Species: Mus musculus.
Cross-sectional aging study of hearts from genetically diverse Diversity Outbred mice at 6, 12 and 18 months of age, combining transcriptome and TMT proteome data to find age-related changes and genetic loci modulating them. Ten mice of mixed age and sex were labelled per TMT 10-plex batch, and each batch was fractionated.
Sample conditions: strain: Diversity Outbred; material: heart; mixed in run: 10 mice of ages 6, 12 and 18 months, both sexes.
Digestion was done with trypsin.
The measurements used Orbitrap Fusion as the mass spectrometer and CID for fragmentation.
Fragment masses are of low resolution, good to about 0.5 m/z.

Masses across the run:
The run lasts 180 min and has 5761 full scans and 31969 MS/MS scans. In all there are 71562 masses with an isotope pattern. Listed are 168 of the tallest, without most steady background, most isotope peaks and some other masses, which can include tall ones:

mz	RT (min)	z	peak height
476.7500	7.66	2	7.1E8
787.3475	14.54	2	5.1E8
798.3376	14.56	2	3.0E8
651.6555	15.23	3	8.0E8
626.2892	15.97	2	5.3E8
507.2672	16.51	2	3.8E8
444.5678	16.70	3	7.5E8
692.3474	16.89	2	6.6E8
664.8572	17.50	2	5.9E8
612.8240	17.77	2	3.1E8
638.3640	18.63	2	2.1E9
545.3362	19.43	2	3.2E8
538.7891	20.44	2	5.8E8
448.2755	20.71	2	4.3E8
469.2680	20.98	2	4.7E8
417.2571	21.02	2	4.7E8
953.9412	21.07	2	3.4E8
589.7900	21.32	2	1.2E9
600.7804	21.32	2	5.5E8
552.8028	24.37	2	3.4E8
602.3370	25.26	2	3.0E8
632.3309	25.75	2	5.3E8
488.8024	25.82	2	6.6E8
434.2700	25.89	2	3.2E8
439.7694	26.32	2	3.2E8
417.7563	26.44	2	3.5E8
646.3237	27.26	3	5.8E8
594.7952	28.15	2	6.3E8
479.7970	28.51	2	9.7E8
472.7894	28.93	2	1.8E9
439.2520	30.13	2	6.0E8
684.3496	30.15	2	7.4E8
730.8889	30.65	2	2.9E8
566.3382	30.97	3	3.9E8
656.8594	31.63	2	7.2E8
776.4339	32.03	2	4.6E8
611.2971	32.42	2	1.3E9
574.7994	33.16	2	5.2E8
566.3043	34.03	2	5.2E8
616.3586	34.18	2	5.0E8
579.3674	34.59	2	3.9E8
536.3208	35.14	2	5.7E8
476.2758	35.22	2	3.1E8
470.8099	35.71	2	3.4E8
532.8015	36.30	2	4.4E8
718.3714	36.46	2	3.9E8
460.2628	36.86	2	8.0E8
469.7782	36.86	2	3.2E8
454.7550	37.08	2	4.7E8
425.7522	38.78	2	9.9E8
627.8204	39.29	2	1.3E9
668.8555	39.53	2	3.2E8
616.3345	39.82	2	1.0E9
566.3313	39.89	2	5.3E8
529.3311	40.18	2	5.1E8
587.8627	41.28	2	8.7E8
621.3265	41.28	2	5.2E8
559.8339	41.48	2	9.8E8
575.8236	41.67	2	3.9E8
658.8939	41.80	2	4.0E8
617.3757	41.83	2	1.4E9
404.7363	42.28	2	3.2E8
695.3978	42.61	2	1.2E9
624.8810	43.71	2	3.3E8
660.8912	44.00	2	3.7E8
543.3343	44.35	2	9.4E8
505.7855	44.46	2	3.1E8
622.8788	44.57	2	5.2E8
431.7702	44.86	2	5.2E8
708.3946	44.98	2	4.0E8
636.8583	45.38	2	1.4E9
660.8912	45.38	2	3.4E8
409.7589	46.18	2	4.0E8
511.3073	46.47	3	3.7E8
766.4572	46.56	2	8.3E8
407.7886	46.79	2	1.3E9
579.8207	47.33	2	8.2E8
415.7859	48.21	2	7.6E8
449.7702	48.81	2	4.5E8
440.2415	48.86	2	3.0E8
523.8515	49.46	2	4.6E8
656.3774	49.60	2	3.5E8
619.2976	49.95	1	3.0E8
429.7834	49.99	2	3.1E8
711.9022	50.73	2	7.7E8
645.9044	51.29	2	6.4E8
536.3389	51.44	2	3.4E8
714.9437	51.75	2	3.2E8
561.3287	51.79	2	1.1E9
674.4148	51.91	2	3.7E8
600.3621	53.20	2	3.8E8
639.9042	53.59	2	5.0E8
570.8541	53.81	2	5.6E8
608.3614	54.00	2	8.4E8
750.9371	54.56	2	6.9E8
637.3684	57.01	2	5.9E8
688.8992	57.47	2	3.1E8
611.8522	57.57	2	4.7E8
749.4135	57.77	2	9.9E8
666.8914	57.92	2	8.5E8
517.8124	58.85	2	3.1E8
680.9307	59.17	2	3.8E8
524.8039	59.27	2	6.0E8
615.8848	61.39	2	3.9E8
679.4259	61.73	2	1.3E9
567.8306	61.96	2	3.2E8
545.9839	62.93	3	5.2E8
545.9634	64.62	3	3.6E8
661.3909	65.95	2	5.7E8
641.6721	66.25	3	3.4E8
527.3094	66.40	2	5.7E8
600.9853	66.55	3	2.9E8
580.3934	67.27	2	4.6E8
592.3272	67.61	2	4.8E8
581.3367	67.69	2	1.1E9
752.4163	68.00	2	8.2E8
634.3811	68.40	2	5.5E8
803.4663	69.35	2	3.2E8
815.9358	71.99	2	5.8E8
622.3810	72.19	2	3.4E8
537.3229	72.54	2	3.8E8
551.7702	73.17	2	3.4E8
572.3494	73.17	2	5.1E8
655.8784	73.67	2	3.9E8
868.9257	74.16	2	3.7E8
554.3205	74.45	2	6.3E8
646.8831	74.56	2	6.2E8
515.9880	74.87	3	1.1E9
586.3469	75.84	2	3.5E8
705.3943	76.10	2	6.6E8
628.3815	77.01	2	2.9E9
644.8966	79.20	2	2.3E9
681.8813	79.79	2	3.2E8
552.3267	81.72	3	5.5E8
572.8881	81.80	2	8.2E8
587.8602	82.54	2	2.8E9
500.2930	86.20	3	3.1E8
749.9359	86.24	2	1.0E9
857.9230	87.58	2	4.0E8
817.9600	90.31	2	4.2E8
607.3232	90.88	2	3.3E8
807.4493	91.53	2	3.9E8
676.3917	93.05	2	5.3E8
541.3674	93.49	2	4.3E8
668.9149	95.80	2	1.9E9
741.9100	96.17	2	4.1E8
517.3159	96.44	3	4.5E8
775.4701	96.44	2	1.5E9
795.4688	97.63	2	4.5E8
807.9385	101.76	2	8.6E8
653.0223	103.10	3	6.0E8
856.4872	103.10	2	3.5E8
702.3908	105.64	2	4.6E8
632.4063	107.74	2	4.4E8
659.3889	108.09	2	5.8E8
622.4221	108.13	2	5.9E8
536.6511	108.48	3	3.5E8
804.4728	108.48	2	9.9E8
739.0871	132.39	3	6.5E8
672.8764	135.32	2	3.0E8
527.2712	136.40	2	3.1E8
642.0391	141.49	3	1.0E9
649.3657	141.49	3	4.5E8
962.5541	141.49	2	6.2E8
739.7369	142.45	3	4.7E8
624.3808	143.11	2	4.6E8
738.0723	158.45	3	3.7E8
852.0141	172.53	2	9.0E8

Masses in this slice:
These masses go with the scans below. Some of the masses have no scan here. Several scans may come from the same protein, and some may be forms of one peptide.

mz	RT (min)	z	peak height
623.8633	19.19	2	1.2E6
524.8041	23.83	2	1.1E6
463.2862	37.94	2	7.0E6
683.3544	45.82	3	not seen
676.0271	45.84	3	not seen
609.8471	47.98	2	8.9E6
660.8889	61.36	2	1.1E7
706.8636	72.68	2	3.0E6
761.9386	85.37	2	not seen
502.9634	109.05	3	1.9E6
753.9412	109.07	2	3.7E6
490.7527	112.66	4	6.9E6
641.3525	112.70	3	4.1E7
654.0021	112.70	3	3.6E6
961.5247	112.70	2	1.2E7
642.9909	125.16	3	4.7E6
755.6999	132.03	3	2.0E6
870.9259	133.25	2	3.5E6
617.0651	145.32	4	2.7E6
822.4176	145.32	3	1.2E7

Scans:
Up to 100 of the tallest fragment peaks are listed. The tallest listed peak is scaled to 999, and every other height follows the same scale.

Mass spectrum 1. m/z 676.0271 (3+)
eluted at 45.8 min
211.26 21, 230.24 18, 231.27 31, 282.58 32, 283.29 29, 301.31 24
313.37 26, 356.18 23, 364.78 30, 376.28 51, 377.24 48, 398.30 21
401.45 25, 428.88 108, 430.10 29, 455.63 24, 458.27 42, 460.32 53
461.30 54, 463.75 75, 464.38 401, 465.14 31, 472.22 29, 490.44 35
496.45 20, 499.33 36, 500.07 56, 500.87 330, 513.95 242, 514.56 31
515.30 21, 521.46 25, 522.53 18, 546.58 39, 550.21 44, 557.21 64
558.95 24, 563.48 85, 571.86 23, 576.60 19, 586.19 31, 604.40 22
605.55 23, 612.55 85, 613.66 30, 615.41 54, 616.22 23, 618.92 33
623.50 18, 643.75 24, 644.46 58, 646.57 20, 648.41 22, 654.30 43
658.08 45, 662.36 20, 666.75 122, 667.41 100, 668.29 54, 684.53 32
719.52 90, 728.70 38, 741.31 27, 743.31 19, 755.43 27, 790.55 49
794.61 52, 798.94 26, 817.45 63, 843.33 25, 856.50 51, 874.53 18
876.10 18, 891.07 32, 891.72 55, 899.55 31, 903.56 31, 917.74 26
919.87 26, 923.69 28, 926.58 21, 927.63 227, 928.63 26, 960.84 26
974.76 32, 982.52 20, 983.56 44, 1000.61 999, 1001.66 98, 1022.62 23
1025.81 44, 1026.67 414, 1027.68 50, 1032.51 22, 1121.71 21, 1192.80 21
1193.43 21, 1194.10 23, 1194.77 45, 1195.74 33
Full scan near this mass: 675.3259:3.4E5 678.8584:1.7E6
Call: [TMT6plex]-QEQIQAVPIANC[Carbamidomethyl]QAAR
Estimated probability: 99%
Marked peaks: b5^2+ = 428.88, b6^2+ = 464.38, y9^2+ = 500.87, b7^2+ = 513.95, b3 = 615.41, b3 isotope = 616.22, y6 = 719.52, y7 = 790.55, b5 = 856.50, y8 = 903.56, b6 = 927.63, b6 isotope = 928.63, y9 = 1000.61, y9 isotope = 1001.66, b7 = 1026.67, b7 isotope = 1027.68

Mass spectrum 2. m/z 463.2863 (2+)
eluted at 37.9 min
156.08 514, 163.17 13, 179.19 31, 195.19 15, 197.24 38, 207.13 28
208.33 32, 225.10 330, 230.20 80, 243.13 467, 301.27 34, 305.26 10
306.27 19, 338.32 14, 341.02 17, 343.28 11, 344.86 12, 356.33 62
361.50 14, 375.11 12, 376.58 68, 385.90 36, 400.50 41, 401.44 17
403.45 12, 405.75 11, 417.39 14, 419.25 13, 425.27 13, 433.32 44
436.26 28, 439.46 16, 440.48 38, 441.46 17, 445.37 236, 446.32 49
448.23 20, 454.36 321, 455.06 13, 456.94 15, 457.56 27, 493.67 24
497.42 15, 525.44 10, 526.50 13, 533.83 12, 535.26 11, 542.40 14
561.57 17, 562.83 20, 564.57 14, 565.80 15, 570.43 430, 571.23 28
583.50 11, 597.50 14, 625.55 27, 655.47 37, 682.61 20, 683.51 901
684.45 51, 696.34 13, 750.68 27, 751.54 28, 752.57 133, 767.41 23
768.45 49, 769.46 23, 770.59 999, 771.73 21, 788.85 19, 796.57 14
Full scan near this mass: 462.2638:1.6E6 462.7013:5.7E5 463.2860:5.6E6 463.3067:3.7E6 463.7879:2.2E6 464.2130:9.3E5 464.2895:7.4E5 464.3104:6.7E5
Call: [TMT6plex]-AVGLISH
Estimated probability: 98%
Marked peaks: y1 = 156.08, y2-H2O = 225.10, y2 = 243.13, b1 = 301.27, y3 = 356.33, precursor-H2O^2+ = 454.36, b4 = 570.43, b4 isotope = 571.23, y6 = 625.55, a5 = 655.47, b5 = 683.51, b5 isotope = 684.45, b6-H2O = 752.57, b6 = 770.59, b6 isotope = 771.73

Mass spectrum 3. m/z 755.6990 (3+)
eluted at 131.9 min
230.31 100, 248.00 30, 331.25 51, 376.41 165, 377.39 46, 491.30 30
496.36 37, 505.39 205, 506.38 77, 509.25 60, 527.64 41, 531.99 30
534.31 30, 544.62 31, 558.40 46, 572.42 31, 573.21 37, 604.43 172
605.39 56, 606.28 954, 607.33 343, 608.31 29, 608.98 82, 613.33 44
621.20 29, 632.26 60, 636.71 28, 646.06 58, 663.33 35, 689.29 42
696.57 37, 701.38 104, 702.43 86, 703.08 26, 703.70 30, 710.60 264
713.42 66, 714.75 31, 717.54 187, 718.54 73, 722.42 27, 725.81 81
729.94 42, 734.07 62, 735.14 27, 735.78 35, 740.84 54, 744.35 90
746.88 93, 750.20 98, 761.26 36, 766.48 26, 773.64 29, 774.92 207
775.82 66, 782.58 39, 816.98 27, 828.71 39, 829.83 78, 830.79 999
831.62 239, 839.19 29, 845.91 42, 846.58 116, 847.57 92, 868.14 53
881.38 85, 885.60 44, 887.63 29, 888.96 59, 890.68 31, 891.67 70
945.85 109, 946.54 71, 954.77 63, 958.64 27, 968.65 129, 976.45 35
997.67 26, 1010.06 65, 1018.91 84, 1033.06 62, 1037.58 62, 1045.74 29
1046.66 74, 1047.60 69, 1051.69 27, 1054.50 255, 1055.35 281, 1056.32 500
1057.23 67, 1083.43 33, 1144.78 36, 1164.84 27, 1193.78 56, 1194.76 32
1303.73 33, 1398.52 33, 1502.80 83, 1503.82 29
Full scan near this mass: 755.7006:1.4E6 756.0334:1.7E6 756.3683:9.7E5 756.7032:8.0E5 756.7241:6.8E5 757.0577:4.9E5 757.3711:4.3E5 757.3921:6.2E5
Call: [TMT6plex]-TC[Carbamidomethyl]DGVQC[Carbamidomethyl]AFEELVEK[TMT6plex], carrying a sodium ion in place of a proton (+21.982 Da) at an undetermined site
Estimated probability: 90%
Marked peaks: b1 = 331.25, y1 = 376.41, y1 isotope = 377.39, b2 = 491.30, y2 = 505.39, y2 isotope = 506.38, y3 = 604.43, y3 isotope = 605.39, b3 = 606.28, b3 isotope = 607.33, b4 = 663.33, b10-H2O^2+ = 701.38, b10^2+ = 710.60, y4 = 717.54, y4 isotope = 718.54, b5-H2O = 744.35, b11^2+ = 774.92, y12^2+ = 830.79, y5 = 846.58, b13^2+ = 881.38, b14^2+ = 945.85, y6 = 997.67, y7 = 1144.78

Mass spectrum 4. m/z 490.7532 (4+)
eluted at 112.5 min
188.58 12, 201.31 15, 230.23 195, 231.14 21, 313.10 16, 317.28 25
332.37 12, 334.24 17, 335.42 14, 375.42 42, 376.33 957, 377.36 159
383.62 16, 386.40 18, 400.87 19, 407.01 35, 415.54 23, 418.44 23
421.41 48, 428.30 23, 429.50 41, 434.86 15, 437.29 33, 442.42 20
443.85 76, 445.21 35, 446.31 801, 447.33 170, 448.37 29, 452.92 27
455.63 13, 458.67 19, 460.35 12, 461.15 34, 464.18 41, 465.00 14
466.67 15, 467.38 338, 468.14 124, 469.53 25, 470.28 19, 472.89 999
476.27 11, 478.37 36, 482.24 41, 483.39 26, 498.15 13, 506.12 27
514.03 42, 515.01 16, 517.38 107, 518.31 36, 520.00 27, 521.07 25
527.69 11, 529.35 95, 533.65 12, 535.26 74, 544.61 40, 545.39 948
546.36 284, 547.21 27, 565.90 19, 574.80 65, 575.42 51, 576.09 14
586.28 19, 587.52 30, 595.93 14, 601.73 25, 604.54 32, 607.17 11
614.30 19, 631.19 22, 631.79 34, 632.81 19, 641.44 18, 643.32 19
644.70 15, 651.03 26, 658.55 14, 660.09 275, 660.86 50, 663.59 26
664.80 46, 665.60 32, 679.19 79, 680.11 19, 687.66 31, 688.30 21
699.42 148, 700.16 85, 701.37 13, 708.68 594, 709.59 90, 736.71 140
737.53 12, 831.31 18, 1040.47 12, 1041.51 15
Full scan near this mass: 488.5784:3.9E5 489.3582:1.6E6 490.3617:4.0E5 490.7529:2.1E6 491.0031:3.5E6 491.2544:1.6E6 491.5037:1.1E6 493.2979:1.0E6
Call: [TMT6plex]-SEVPGIFC[Carbamidomethyl]AGADLK[TMT6plex] and a calcium ion in place of two protons (+37.947 Da), position not fixed by the fragments
Estimated probability: 90%
Marked peaks: b1 = 317.28, y1 = 376.33, y1 isotope = 377.36, b2-H2O = 428.30, b2 = 446.31, b2 isotope = 447.33, a3 = 517.38, b3 = 545.39, b3 isotope = 546.36, y8^2+ = 574.80, y10^2+ or b11^2+ = 660.09, b5 = 699.42, y11^2+ = 708.68, b12^2+ = 736.71

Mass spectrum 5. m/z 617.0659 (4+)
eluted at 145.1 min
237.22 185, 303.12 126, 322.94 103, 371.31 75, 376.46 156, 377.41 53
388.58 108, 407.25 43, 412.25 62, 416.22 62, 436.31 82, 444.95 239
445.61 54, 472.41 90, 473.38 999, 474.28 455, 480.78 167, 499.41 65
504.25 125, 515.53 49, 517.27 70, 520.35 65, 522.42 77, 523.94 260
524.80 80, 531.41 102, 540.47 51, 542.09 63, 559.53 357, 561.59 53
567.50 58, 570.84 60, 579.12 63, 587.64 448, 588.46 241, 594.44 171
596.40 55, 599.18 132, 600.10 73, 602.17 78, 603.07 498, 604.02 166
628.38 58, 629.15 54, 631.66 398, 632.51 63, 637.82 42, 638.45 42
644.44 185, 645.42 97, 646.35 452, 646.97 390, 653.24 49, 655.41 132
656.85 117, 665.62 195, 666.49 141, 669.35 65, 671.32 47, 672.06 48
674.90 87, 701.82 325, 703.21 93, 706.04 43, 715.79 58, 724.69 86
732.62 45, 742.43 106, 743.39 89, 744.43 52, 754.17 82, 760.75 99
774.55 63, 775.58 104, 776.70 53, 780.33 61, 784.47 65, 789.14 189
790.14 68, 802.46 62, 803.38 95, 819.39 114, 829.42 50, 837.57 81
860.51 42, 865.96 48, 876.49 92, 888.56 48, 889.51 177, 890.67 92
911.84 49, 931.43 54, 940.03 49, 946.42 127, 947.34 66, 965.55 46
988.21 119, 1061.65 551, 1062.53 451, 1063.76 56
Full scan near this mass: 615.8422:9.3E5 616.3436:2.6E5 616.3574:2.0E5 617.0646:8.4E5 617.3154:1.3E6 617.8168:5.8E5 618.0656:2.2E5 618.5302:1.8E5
Call: [TMT6plex]-YFDSFGDLSSASAIMGNPK[TMT6plex]
Estimated probability: 99%
Marked peaks: y2^2+ = 237.22, y4^2+ = 322.94, y1 = 376.46, y1 isotope = 377.41, y6^2+ = 444.95, y2 = 473.38, y8^2+ = 523.94, b2 = 540.47, y9^2+ = 559.53, y3 = 587.64, y10^2+ = 603.07, b9^2+ = 631.66, y4 = 644.44, y4 isotope = 645.42, y11^2+ = 646.35, b3 = 655.41, b10^2+ = 674.90, y12^2+ = 703.21, b4 = 742.43, b12^2+ = 754.17, y13^2+ = 760.75, y5 = 775.58, y5 isotope = 776.70, y14^2+ = 789.14, y6 = 888.56, b5 = 889.51, b5 isotope = 890.67, b16^2+ = 940.03, b6 = 946.42, b6 isotope = 947.34, b17-H2O^2+ = 988.21, b7 = 1061.65, b7 isotope = 1062.53

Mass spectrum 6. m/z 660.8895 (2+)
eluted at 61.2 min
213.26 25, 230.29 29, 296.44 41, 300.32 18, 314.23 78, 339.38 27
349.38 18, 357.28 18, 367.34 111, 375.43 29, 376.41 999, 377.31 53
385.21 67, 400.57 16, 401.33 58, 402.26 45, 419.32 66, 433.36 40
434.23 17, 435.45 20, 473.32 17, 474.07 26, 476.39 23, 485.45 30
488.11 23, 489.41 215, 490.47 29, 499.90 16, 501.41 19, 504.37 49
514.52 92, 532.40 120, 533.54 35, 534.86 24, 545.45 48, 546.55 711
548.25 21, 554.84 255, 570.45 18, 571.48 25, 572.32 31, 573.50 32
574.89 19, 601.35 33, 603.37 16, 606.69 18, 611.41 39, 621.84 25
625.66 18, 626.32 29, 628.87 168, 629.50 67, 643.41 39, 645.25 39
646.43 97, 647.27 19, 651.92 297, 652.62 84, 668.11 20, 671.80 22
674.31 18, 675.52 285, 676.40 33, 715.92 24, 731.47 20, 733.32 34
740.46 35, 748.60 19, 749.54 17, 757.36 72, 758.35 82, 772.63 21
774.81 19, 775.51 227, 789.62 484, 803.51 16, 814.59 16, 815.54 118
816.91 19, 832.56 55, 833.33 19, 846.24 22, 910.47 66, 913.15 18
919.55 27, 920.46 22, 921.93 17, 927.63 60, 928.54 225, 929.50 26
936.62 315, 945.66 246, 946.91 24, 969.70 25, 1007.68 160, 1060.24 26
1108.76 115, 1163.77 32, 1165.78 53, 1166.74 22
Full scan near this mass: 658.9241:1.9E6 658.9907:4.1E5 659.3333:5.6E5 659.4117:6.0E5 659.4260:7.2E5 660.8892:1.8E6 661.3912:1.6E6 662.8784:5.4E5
Call: VITAFNEGLK[TMT6plex]
Estimated probability: 99%
Marked peaks: b2 = 213.26, b3 = 314.23, b4-H2O = 367.34, y1 = 376.41, y1 isotope = 377.31, y2 = 489.41, y2 isotope = 490.47, b5-H2O = 514.52, b5 = 532.40, b5 isotope = 533.54, y3 = 546.55, y8^2+ = 554.84, y9^2+ = 611.41, b6-NH3 = 629.50, b6 = 646.43, b6 isotope = 647.27, precursor-H2O^2+ = 651.92, y4 = 675.52, y4 isotope = 676.40, y5-NH3 = 772.63, b7 = 775.51, y5 = 789.62, b8-NH3 = 815.54, b8 = 832.56, b9-H2O = 927.63, b9-NH3 = 928.54, b9-NH3 isotope = 929.50, y6 = 936.62, b9 = 945.66, y7 = 1007.68, y8 = 1108.76

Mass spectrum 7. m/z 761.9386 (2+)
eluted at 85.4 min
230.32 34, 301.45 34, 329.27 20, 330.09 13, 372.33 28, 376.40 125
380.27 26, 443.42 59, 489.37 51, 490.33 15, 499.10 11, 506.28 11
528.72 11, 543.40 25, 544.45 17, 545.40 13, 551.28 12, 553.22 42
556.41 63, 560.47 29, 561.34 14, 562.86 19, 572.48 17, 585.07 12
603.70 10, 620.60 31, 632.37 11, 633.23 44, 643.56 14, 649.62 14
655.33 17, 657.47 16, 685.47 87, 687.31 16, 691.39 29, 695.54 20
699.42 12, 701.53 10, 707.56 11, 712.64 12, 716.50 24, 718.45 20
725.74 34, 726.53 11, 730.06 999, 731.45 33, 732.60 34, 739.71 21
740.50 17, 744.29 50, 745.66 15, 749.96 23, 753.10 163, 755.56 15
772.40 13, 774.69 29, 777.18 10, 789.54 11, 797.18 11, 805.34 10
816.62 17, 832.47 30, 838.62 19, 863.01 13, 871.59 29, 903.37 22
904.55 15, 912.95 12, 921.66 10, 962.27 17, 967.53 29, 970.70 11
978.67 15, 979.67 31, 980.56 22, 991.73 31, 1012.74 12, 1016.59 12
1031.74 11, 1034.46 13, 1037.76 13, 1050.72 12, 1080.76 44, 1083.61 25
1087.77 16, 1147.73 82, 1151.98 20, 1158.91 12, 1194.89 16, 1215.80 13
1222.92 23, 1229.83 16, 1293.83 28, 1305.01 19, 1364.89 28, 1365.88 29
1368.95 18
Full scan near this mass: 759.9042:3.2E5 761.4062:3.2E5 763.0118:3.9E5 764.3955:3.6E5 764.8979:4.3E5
Call: [TMT6plex]-AAALEM[Oxidation]AMIK[TMT6plex]
Estimated probability: 98%
Marked peaks: b1 = 301.45, b2 = 372.33, y1 = 376.40, b3 = 443.42, y2 = 489.37, y2 isotope = 490.33, b4 = 556.41, y3 = 620.60, b5 = 685.47, y4 = 691.39, precursor-H2O^2+ = 753.10, b6 = 832.47, y6 = 967.53, y7 = 1080.76, b9 = 1147.73, y9 = 1222.92

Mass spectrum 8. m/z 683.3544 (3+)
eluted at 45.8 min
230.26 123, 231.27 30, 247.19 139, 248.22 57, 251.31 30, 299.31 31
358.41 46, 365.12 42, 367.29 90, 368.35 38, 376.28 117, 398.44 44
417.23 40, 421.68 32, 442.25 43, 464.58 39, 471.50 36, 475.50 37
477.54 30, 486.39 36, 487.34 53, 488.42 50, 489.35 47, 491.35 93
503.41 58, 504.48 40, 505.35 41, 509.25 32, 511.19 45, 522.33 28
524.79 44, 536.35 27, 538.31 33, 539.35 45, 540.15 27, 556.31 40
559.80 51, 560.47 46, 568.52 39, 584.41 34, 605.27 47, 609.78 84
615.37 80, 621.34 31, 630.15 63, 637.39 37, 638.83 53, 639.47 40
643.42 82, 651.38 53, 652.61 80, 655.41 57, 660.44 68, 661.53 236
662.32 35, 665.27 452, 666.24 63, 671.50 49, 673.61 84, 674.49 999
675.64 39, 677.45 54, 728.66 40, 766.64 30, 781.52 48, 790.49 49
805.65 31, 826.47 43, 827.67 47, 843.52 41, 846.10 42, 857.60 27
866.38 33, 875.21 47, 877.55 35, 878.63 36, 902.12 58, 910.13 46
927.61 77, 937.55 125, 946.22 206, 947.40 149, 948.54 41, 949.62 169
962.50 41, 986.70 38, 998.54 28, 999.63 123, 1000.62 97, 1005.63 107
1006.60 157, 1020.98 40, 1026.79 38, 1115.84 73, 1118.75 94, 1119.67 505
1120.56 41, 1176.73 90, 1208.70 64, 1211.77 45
Call: unknown

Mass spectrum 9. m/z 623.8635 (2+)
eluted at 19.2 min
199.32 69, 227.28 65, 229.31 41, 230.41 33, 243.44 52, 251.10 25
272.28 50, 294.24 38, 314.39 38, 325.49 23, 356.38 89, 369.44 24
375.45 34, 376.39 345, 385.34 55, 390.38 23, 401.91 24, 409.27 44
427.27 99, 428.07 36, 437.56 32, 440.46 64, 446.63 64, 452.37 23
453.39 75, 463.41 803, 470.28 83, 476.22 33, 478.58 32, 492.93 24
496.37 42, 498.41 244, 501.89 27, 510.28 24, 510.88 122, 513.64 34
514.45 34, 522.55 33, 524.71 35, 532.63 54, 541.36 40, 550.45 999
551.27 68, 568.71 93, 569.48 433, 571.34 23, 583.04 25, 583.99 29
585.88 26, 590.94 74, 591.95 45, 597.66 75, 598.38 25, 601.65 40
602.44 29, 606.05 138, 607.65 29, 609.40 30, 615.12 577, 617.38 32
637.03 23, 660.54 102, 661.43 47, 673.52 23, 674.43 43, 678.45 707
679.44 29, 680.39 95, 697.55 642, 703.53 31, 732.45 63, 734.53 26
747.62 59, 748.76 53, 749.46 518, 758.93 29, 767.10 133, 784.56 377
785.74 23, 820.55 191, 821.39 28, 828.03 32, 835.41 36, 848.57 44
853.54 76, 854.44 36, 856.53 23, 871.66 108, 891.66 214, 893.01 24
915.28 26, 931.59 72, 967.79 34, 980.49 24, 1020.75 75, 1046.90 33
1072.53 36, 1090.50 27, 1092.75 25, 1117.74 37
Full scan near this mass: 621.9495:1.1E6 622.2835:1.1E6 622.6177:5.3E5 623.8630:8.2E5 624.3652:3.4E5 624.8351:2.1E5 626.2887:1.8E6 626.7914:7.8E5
Call: LLEAAAQSSK[TMT6plex]
Estimated probability: 99%
Marked peaks: a2 = 199.32, b2 = 227.28, b3 = 356.38, y1 = 376.39, b4-H2O = 409.27, b4 = 427.27, y2 = 463.41, b5 = 498.41, y8^2+ = 510.88, y3 = 550.45, y3 isotope = 551.27, b6 = 569.48, precursor-H2O^2+ = 615.12, y4-H2O = 660.54, y4 = 678.45, b7-NH3 = 680.39, b7 = 697.55, y5 = 749.46, b8 = 784.56, b8 isotope = 785.74, y6 = 820.55, y6 isotope = 821.39, b9-H2O = 853.54, b9 = 871.66, y7 = 891.66, y8 = 1020.75

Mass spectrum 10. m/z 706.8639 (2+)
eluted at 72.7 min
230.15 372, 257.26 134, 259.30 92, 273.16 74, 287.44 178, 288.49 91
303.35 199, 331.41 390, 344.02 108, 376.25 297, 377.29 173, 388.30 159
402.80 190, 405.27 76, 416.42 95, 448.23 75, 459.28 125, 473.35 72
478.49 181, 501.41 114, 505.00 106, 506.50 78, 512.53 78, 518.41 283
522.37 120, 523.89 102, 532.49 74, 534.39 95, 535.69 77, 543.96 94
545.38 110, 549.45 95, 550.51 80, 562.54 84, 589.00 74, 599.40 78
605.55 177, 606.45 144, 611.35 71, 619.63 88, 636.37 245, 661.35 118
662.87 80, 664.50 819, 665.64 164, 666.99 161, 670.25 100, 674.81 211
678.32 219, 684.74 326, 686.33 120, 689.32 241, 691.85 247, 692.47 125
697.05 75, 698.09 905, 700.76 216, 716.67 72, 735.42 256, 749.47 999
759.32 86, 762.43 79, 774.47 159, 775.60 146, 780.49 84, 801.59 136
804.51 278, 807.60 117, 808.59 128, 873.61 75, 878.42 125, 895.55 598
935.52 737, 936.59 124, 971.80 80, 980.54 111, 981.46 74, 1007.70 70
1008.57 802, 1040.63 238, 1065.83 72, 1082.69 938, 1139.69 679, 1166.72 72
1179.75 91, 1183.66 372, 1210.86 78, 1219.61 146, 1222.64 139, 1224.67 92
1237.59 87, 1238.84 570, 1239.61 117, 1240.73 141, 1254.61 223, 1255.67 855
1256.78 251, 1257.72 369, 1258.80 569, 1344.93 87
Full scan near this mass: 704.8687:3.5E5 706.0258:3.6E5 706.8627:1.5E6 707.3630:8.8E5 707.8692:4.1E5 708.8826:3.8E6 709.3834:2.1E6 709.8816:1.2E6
Call: [TMT6plex]-TFGEAC[Carbamidomethyl]LMVR
Estimated probability: 99%
Marked peaks: y2-NH3 = 257.26, a1 = 303.35, b1 = 331.41, y3-NH3 = 388.30, y3 = 405.27, b2 = 478.49, y4-NH3 = 501.41, y4 = 518.41, b4 = 664.50, b4 isotope = 665.64, y5 = 678.32, precursor-H2O^2+ = 698.09, b5 = 735.42, y6 = 749.47, y7 = 878.42, b6 = 895.55, y8 = 935.52, y8 isotope = 936.59, b7 = 1008.57, y9 = 1082.69, b8 = 1139.69, b9 = 1238.84

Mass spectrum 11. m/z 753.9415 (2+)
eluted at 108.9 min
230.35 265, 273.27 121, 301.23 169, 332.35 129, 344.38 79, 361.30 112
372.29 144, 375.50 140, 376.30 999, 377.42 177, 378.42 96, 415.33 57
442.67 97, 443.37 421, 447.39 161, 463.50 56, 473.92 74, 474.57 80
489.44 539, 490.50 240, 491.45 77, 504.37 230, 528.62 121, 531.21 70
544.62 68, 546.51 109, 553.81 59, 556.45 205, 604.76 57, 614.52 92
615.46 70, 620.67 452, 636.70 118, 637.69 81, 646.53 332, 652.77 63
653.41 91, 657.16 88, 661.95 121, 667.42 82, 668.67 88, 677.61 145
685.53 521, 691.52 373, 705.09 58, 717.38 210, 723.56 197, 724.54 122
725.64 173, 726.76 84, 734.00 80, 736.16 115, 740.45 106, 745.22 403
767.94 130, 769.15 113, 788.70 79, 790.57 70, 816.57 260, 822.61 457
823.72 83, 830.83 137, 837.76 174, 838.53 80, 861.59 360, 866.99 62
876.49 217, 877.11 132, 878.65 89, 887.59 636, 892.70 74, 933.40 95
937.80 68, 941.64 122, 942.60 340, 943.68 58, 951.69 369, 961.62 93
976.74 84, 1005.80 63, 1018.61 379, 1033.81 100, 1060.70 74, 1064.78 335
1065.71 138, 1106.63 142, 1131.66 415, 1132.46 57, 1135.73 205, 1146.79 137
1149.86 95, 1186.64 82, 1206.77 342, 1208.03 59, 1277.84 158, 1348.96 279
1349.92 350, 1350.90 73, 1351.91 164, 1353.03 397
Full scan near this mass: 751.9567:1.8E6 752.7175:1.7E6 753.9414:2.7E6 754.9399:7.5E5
Relative to scan 7, this peptide measures about 15.99 Da lighter. Shared peaks include scan 7's b2, b3, b4, b5, y1, y2, y3 and y4. Moved by the same mass: that scan's b6 to 816.57, b9 to 1131.66, y6 to 951.69, y7 to 1064.78, y9 to 1206.77.
Call: [TMT6plex]-AAALEMAMIK[TMT6plex]
Estimated probability: 99%
Marked peaks: a1 = 273.27, b1 = 301.23, a2 = 344.38, b2 = 372.29, y1 = 376.30, y1 isotope = 377.42, a3 = 415.33, b3 = 443.37, y2 = 489.44, y2 isotope = 490.50, b4 = 556.45, y3 = 620.67, b5-H2O = 667.42, b5 = 685.53, y4 = 691.52, precursor-H2O^2+ = 745.22, b6 = 816.57, y5 = 822.61, y5 isotope = 823.72, b7 = 887.59, y6 = 951.69, b8 = 1018.61, y7 = 1064.78, y7 isotope = 1065.71, b9 = 1131.66, b9 isotope = 1132.46, y8 = 1135.73, y9 = 1206.77

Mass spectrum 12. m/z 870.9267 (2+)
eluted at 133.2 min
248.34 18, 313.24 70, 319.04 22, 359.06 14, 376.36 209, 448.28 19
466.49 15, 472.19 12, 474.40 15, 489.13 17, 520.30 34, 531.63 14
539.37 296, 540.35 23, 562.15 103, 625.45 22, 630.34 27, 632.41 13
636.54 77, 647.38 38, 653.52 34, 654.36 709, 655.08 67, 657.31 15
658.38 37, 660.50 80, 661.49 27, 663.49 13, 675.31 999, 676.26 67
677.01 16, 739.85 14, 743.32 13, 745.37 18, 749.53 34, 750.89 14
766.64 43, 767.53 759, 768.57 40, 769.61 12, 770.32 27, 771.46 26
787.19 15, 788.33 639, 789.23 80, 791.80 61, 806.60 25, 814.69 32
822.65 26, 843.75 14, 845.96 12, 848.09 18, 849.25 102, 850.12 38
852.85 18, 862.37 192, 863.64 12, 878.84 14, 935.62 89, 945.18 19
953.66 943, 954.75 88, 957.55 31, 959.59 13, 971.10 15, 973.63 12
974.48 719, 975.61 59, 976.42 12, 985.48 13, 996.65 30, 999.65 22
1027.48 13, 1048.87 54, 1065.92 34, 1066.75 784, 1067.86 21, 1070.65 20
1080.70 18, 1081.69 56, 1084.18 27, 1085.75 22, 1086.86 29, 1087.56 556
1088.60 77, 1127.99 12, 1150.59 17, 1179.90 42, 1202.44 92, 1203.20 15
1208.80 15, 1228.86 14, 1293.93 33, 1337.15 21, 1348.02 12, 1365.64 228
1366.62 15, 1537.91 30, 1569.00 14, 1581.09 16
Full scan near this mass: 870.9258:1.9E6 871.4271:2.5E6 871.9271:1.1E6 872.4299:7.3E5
Call: unidentified

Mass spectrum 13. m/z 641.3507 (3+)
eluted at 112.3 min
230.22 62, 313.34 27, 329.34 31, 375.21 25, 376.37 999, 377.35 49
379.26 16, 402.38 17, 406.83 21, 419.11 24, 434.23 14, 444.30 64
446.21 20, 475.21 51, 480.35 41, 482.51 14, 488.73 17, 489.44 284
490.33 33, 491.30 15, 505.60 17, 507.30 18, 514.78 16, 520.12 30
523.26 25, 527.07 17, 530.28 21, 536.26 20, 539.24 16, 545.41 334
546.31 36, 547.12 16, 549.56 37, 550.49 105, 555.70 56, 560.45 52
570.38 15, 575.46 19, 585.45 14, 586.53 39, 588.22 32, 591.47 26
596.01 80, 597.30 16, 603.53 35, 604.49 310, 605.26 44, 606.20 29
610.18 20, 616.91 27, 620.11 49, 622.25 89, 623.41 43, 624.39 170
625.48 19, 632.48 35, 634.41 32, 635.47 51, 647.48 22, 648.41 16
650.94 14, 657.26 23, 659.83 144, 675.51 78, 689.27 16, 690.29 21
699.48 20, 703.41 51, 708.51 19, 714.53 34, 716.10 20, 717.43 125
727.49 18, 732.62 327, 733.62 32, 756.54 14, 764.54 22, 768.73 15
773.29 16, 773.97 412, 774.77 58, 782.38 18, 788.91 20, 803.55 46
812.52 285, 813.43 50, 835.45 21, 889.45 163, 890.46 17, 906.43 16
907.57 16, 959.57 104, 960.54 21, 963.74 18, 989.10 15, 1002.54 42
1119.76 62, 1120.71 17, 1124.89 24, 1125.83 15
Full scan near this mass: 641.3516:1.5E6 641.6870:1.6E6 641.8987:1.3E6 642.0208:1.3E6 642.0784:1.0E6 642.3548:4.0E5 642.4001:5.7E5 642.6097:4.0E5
Compared with scan 4, this peptide measures about 37.95 Da lighter. The peaks in common include that scan's b3 and y1. Moved by the same mass, divided by the ion's charge: scan 4's b12^2+ to 717.43.
Call: [TMT6plex]-SEVPGIFC[Carbamidomethyl]AGADLK[TMT6plex]
Estimated probability: 99%
Marked peaks: y1 = 376.37, y1 isotope = 377.35, b7^2+ = 480.35, y2 = 489.44, y2 isotope = 490.33, b3 = 545.41, b3 isotope = 546.31, b8^2+ = 560.45, b9^2+ = 596.01, y3 = 604.49, b4-H2O or b10^2+ = 624.39, b11^2+ = 659.83, y4 = 675.51, y5-H2O = 714.53, b12^2+ = 717.43, y5 = 732.62, y5 isotope = 733.62, b13^2+ = 773.97, b6 = 812.52, b6 isotope = 813.43, b7 = 959.57, b7 isotope = 960.54, b8 = 1119.76, b8 isotope = 1120.71

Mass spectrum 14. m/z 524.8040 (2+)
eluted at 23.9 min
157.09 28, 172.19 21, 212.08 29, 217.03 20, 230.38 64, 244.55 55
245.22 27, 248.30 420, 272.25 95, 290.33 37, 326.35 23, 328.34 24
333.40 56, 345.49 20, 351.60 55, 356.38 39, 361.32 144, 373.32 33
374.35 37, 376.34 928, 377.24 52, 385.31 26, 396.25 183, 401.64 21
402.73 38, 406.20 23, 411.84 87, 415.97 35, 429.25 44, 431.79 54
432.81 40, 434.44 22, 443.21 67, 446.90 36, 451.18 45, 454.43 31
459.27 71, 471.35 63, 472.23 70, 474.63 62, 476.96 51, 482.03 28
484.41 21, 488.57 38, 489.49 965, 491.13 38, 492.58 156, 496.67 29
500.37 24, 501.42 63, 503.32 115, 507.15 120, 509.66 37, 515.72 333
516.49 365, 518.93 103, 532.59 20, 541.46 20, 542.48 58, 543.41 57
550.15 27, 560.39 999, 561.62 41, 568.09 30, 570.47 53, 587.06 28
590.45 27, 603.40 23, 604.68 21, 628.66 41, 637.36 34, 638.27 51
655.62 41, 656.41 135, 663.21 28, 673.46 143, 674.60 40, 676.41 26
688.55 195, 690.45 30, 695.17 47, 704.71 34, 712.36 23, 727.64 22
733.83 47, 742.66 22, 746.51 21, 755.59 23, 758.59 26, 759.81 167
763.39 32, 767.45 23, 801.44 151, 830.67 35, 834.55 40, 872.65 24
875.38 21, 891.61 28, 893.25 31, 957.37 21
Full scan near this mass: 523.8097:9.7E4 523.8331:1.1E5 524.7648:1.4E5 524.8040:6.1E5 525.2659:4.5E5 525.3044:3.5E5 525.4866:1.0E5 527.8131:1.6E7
Call: MSAAQALK[TMT6plex]
Estimated probability: 99%
Marked peaks: b3-H2O = 272.25, b3 = 290.33, b4 = 361.32, y1 = 376.34, y1 isotope = 377.24, b5-H2O = 471.35, y2 = 489.49, precursor-H2O^2+ = 515.72, b6 = 560.39, b7-NH3 = 656.41, b7 = 673.46, b7 isotope = 674.60, y4 = 688.55, y5 = 759.81, y6 = 830.67

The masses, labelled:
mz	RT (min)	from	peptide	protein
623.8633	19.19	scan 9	LLEAAAQSSK[TMT6plex]	Plec
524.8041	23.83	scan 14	MSAAQALK[TMT6plex]	Plec
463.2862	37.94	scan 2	[TMT6plex]-AVGLISH	Auh
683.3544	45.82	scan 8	unknown	-
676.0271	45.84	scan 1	[TMT6plex]-QEQIQAVPIANC[Carbamidomethyl]QAAR	Plec
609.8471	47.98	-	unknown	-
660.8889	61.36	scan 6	VITAFNEGLK[TMT6plex]	Hbb-b2 (or a close relative)
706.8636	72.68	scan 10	[TMT6plex]-TFGEAC[Carbamidomethyl]LMVR	Dap3
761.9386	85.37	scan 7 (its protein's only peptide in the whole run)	[TMT6plex]-AAALEM[Oxidation]AMIK[TMT6plex]	Acad12 (rests on one peptide)
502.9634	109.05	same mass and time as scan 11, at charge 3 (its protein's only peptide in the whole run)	[TMT6plex]-AAALEMAMIK[TMT6plex]	Acad12 (rests on one peptide)
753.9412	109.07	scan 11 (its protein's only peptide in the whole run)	[TMT6plex]-AAALEMAMIK[TMT6plex]	Acad12 (rests on one peptide)
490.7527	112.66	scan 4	[TMT6plex]-SEVPGIFC[Carbamidomethyl]AGADLK[TMT6plex] + a calcium ion in place of two protons (+37.947 Da) (site open)	Auh
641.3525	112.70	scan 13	[TMT6plex]-SEVPGIFC[Carbamidomethyl]AGADLK[TMT6plex]	Auh
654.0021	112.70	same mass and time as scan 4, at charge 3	[TMT6plex]-SEVPGIFC[Carbamidomethyl]AGADLK[TMT6plex] plus a calcium ion in place of two protons (+37.947 Da), site not determined	Auh
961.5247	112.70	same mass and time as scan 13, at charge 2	[TMT6plex]-SEVPGIFC[Carbamidomethyl]AGADLK[TMT6plex]	Auh
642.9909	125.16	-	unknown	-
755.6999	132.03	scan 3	[TMT6plex]-TC[Carbamidomethyl]DGVQC[Carbamidomethyl]AFEELVEK[TMT6plex] + a sodium ion in place of a proton (+21.982 Da) (site open)	Rab18
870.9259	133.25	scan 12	unknown	-
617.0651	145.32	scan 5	[TMT6plex]-YFDSFGDLSSASAIMGNPK[TMT6plex]	Hbb-b2 (or a close relative)
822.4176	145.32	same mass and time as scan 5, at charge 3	[TMT6plex]-YFDSFGDLSSASAIMGNPK[TMT6plex]	Hbb-b2 (or a close relative)

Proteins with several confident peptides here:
- Scans 1, 9 and 14: 3 peptides of Plectin (Plec, Q9QXS1). These scans cover residues 1375-1390, 4512-4519 and 4607-4616 of its 4691 residues.
- Scans 2, 4 and 13: 2 peptides of Methylglutaconyl-CoA hydratase, mitochondrial (Auh, Q9JLZ3). These scans cover residues 106-119 and 225-231 of its 314 residues.
- Scans 5 and 6: 2 peptides of Hemoglobin subunit beta-2 (Hbb-b2, P02089). These scans cover residues 42-60 and 68-77 of its 147 residues.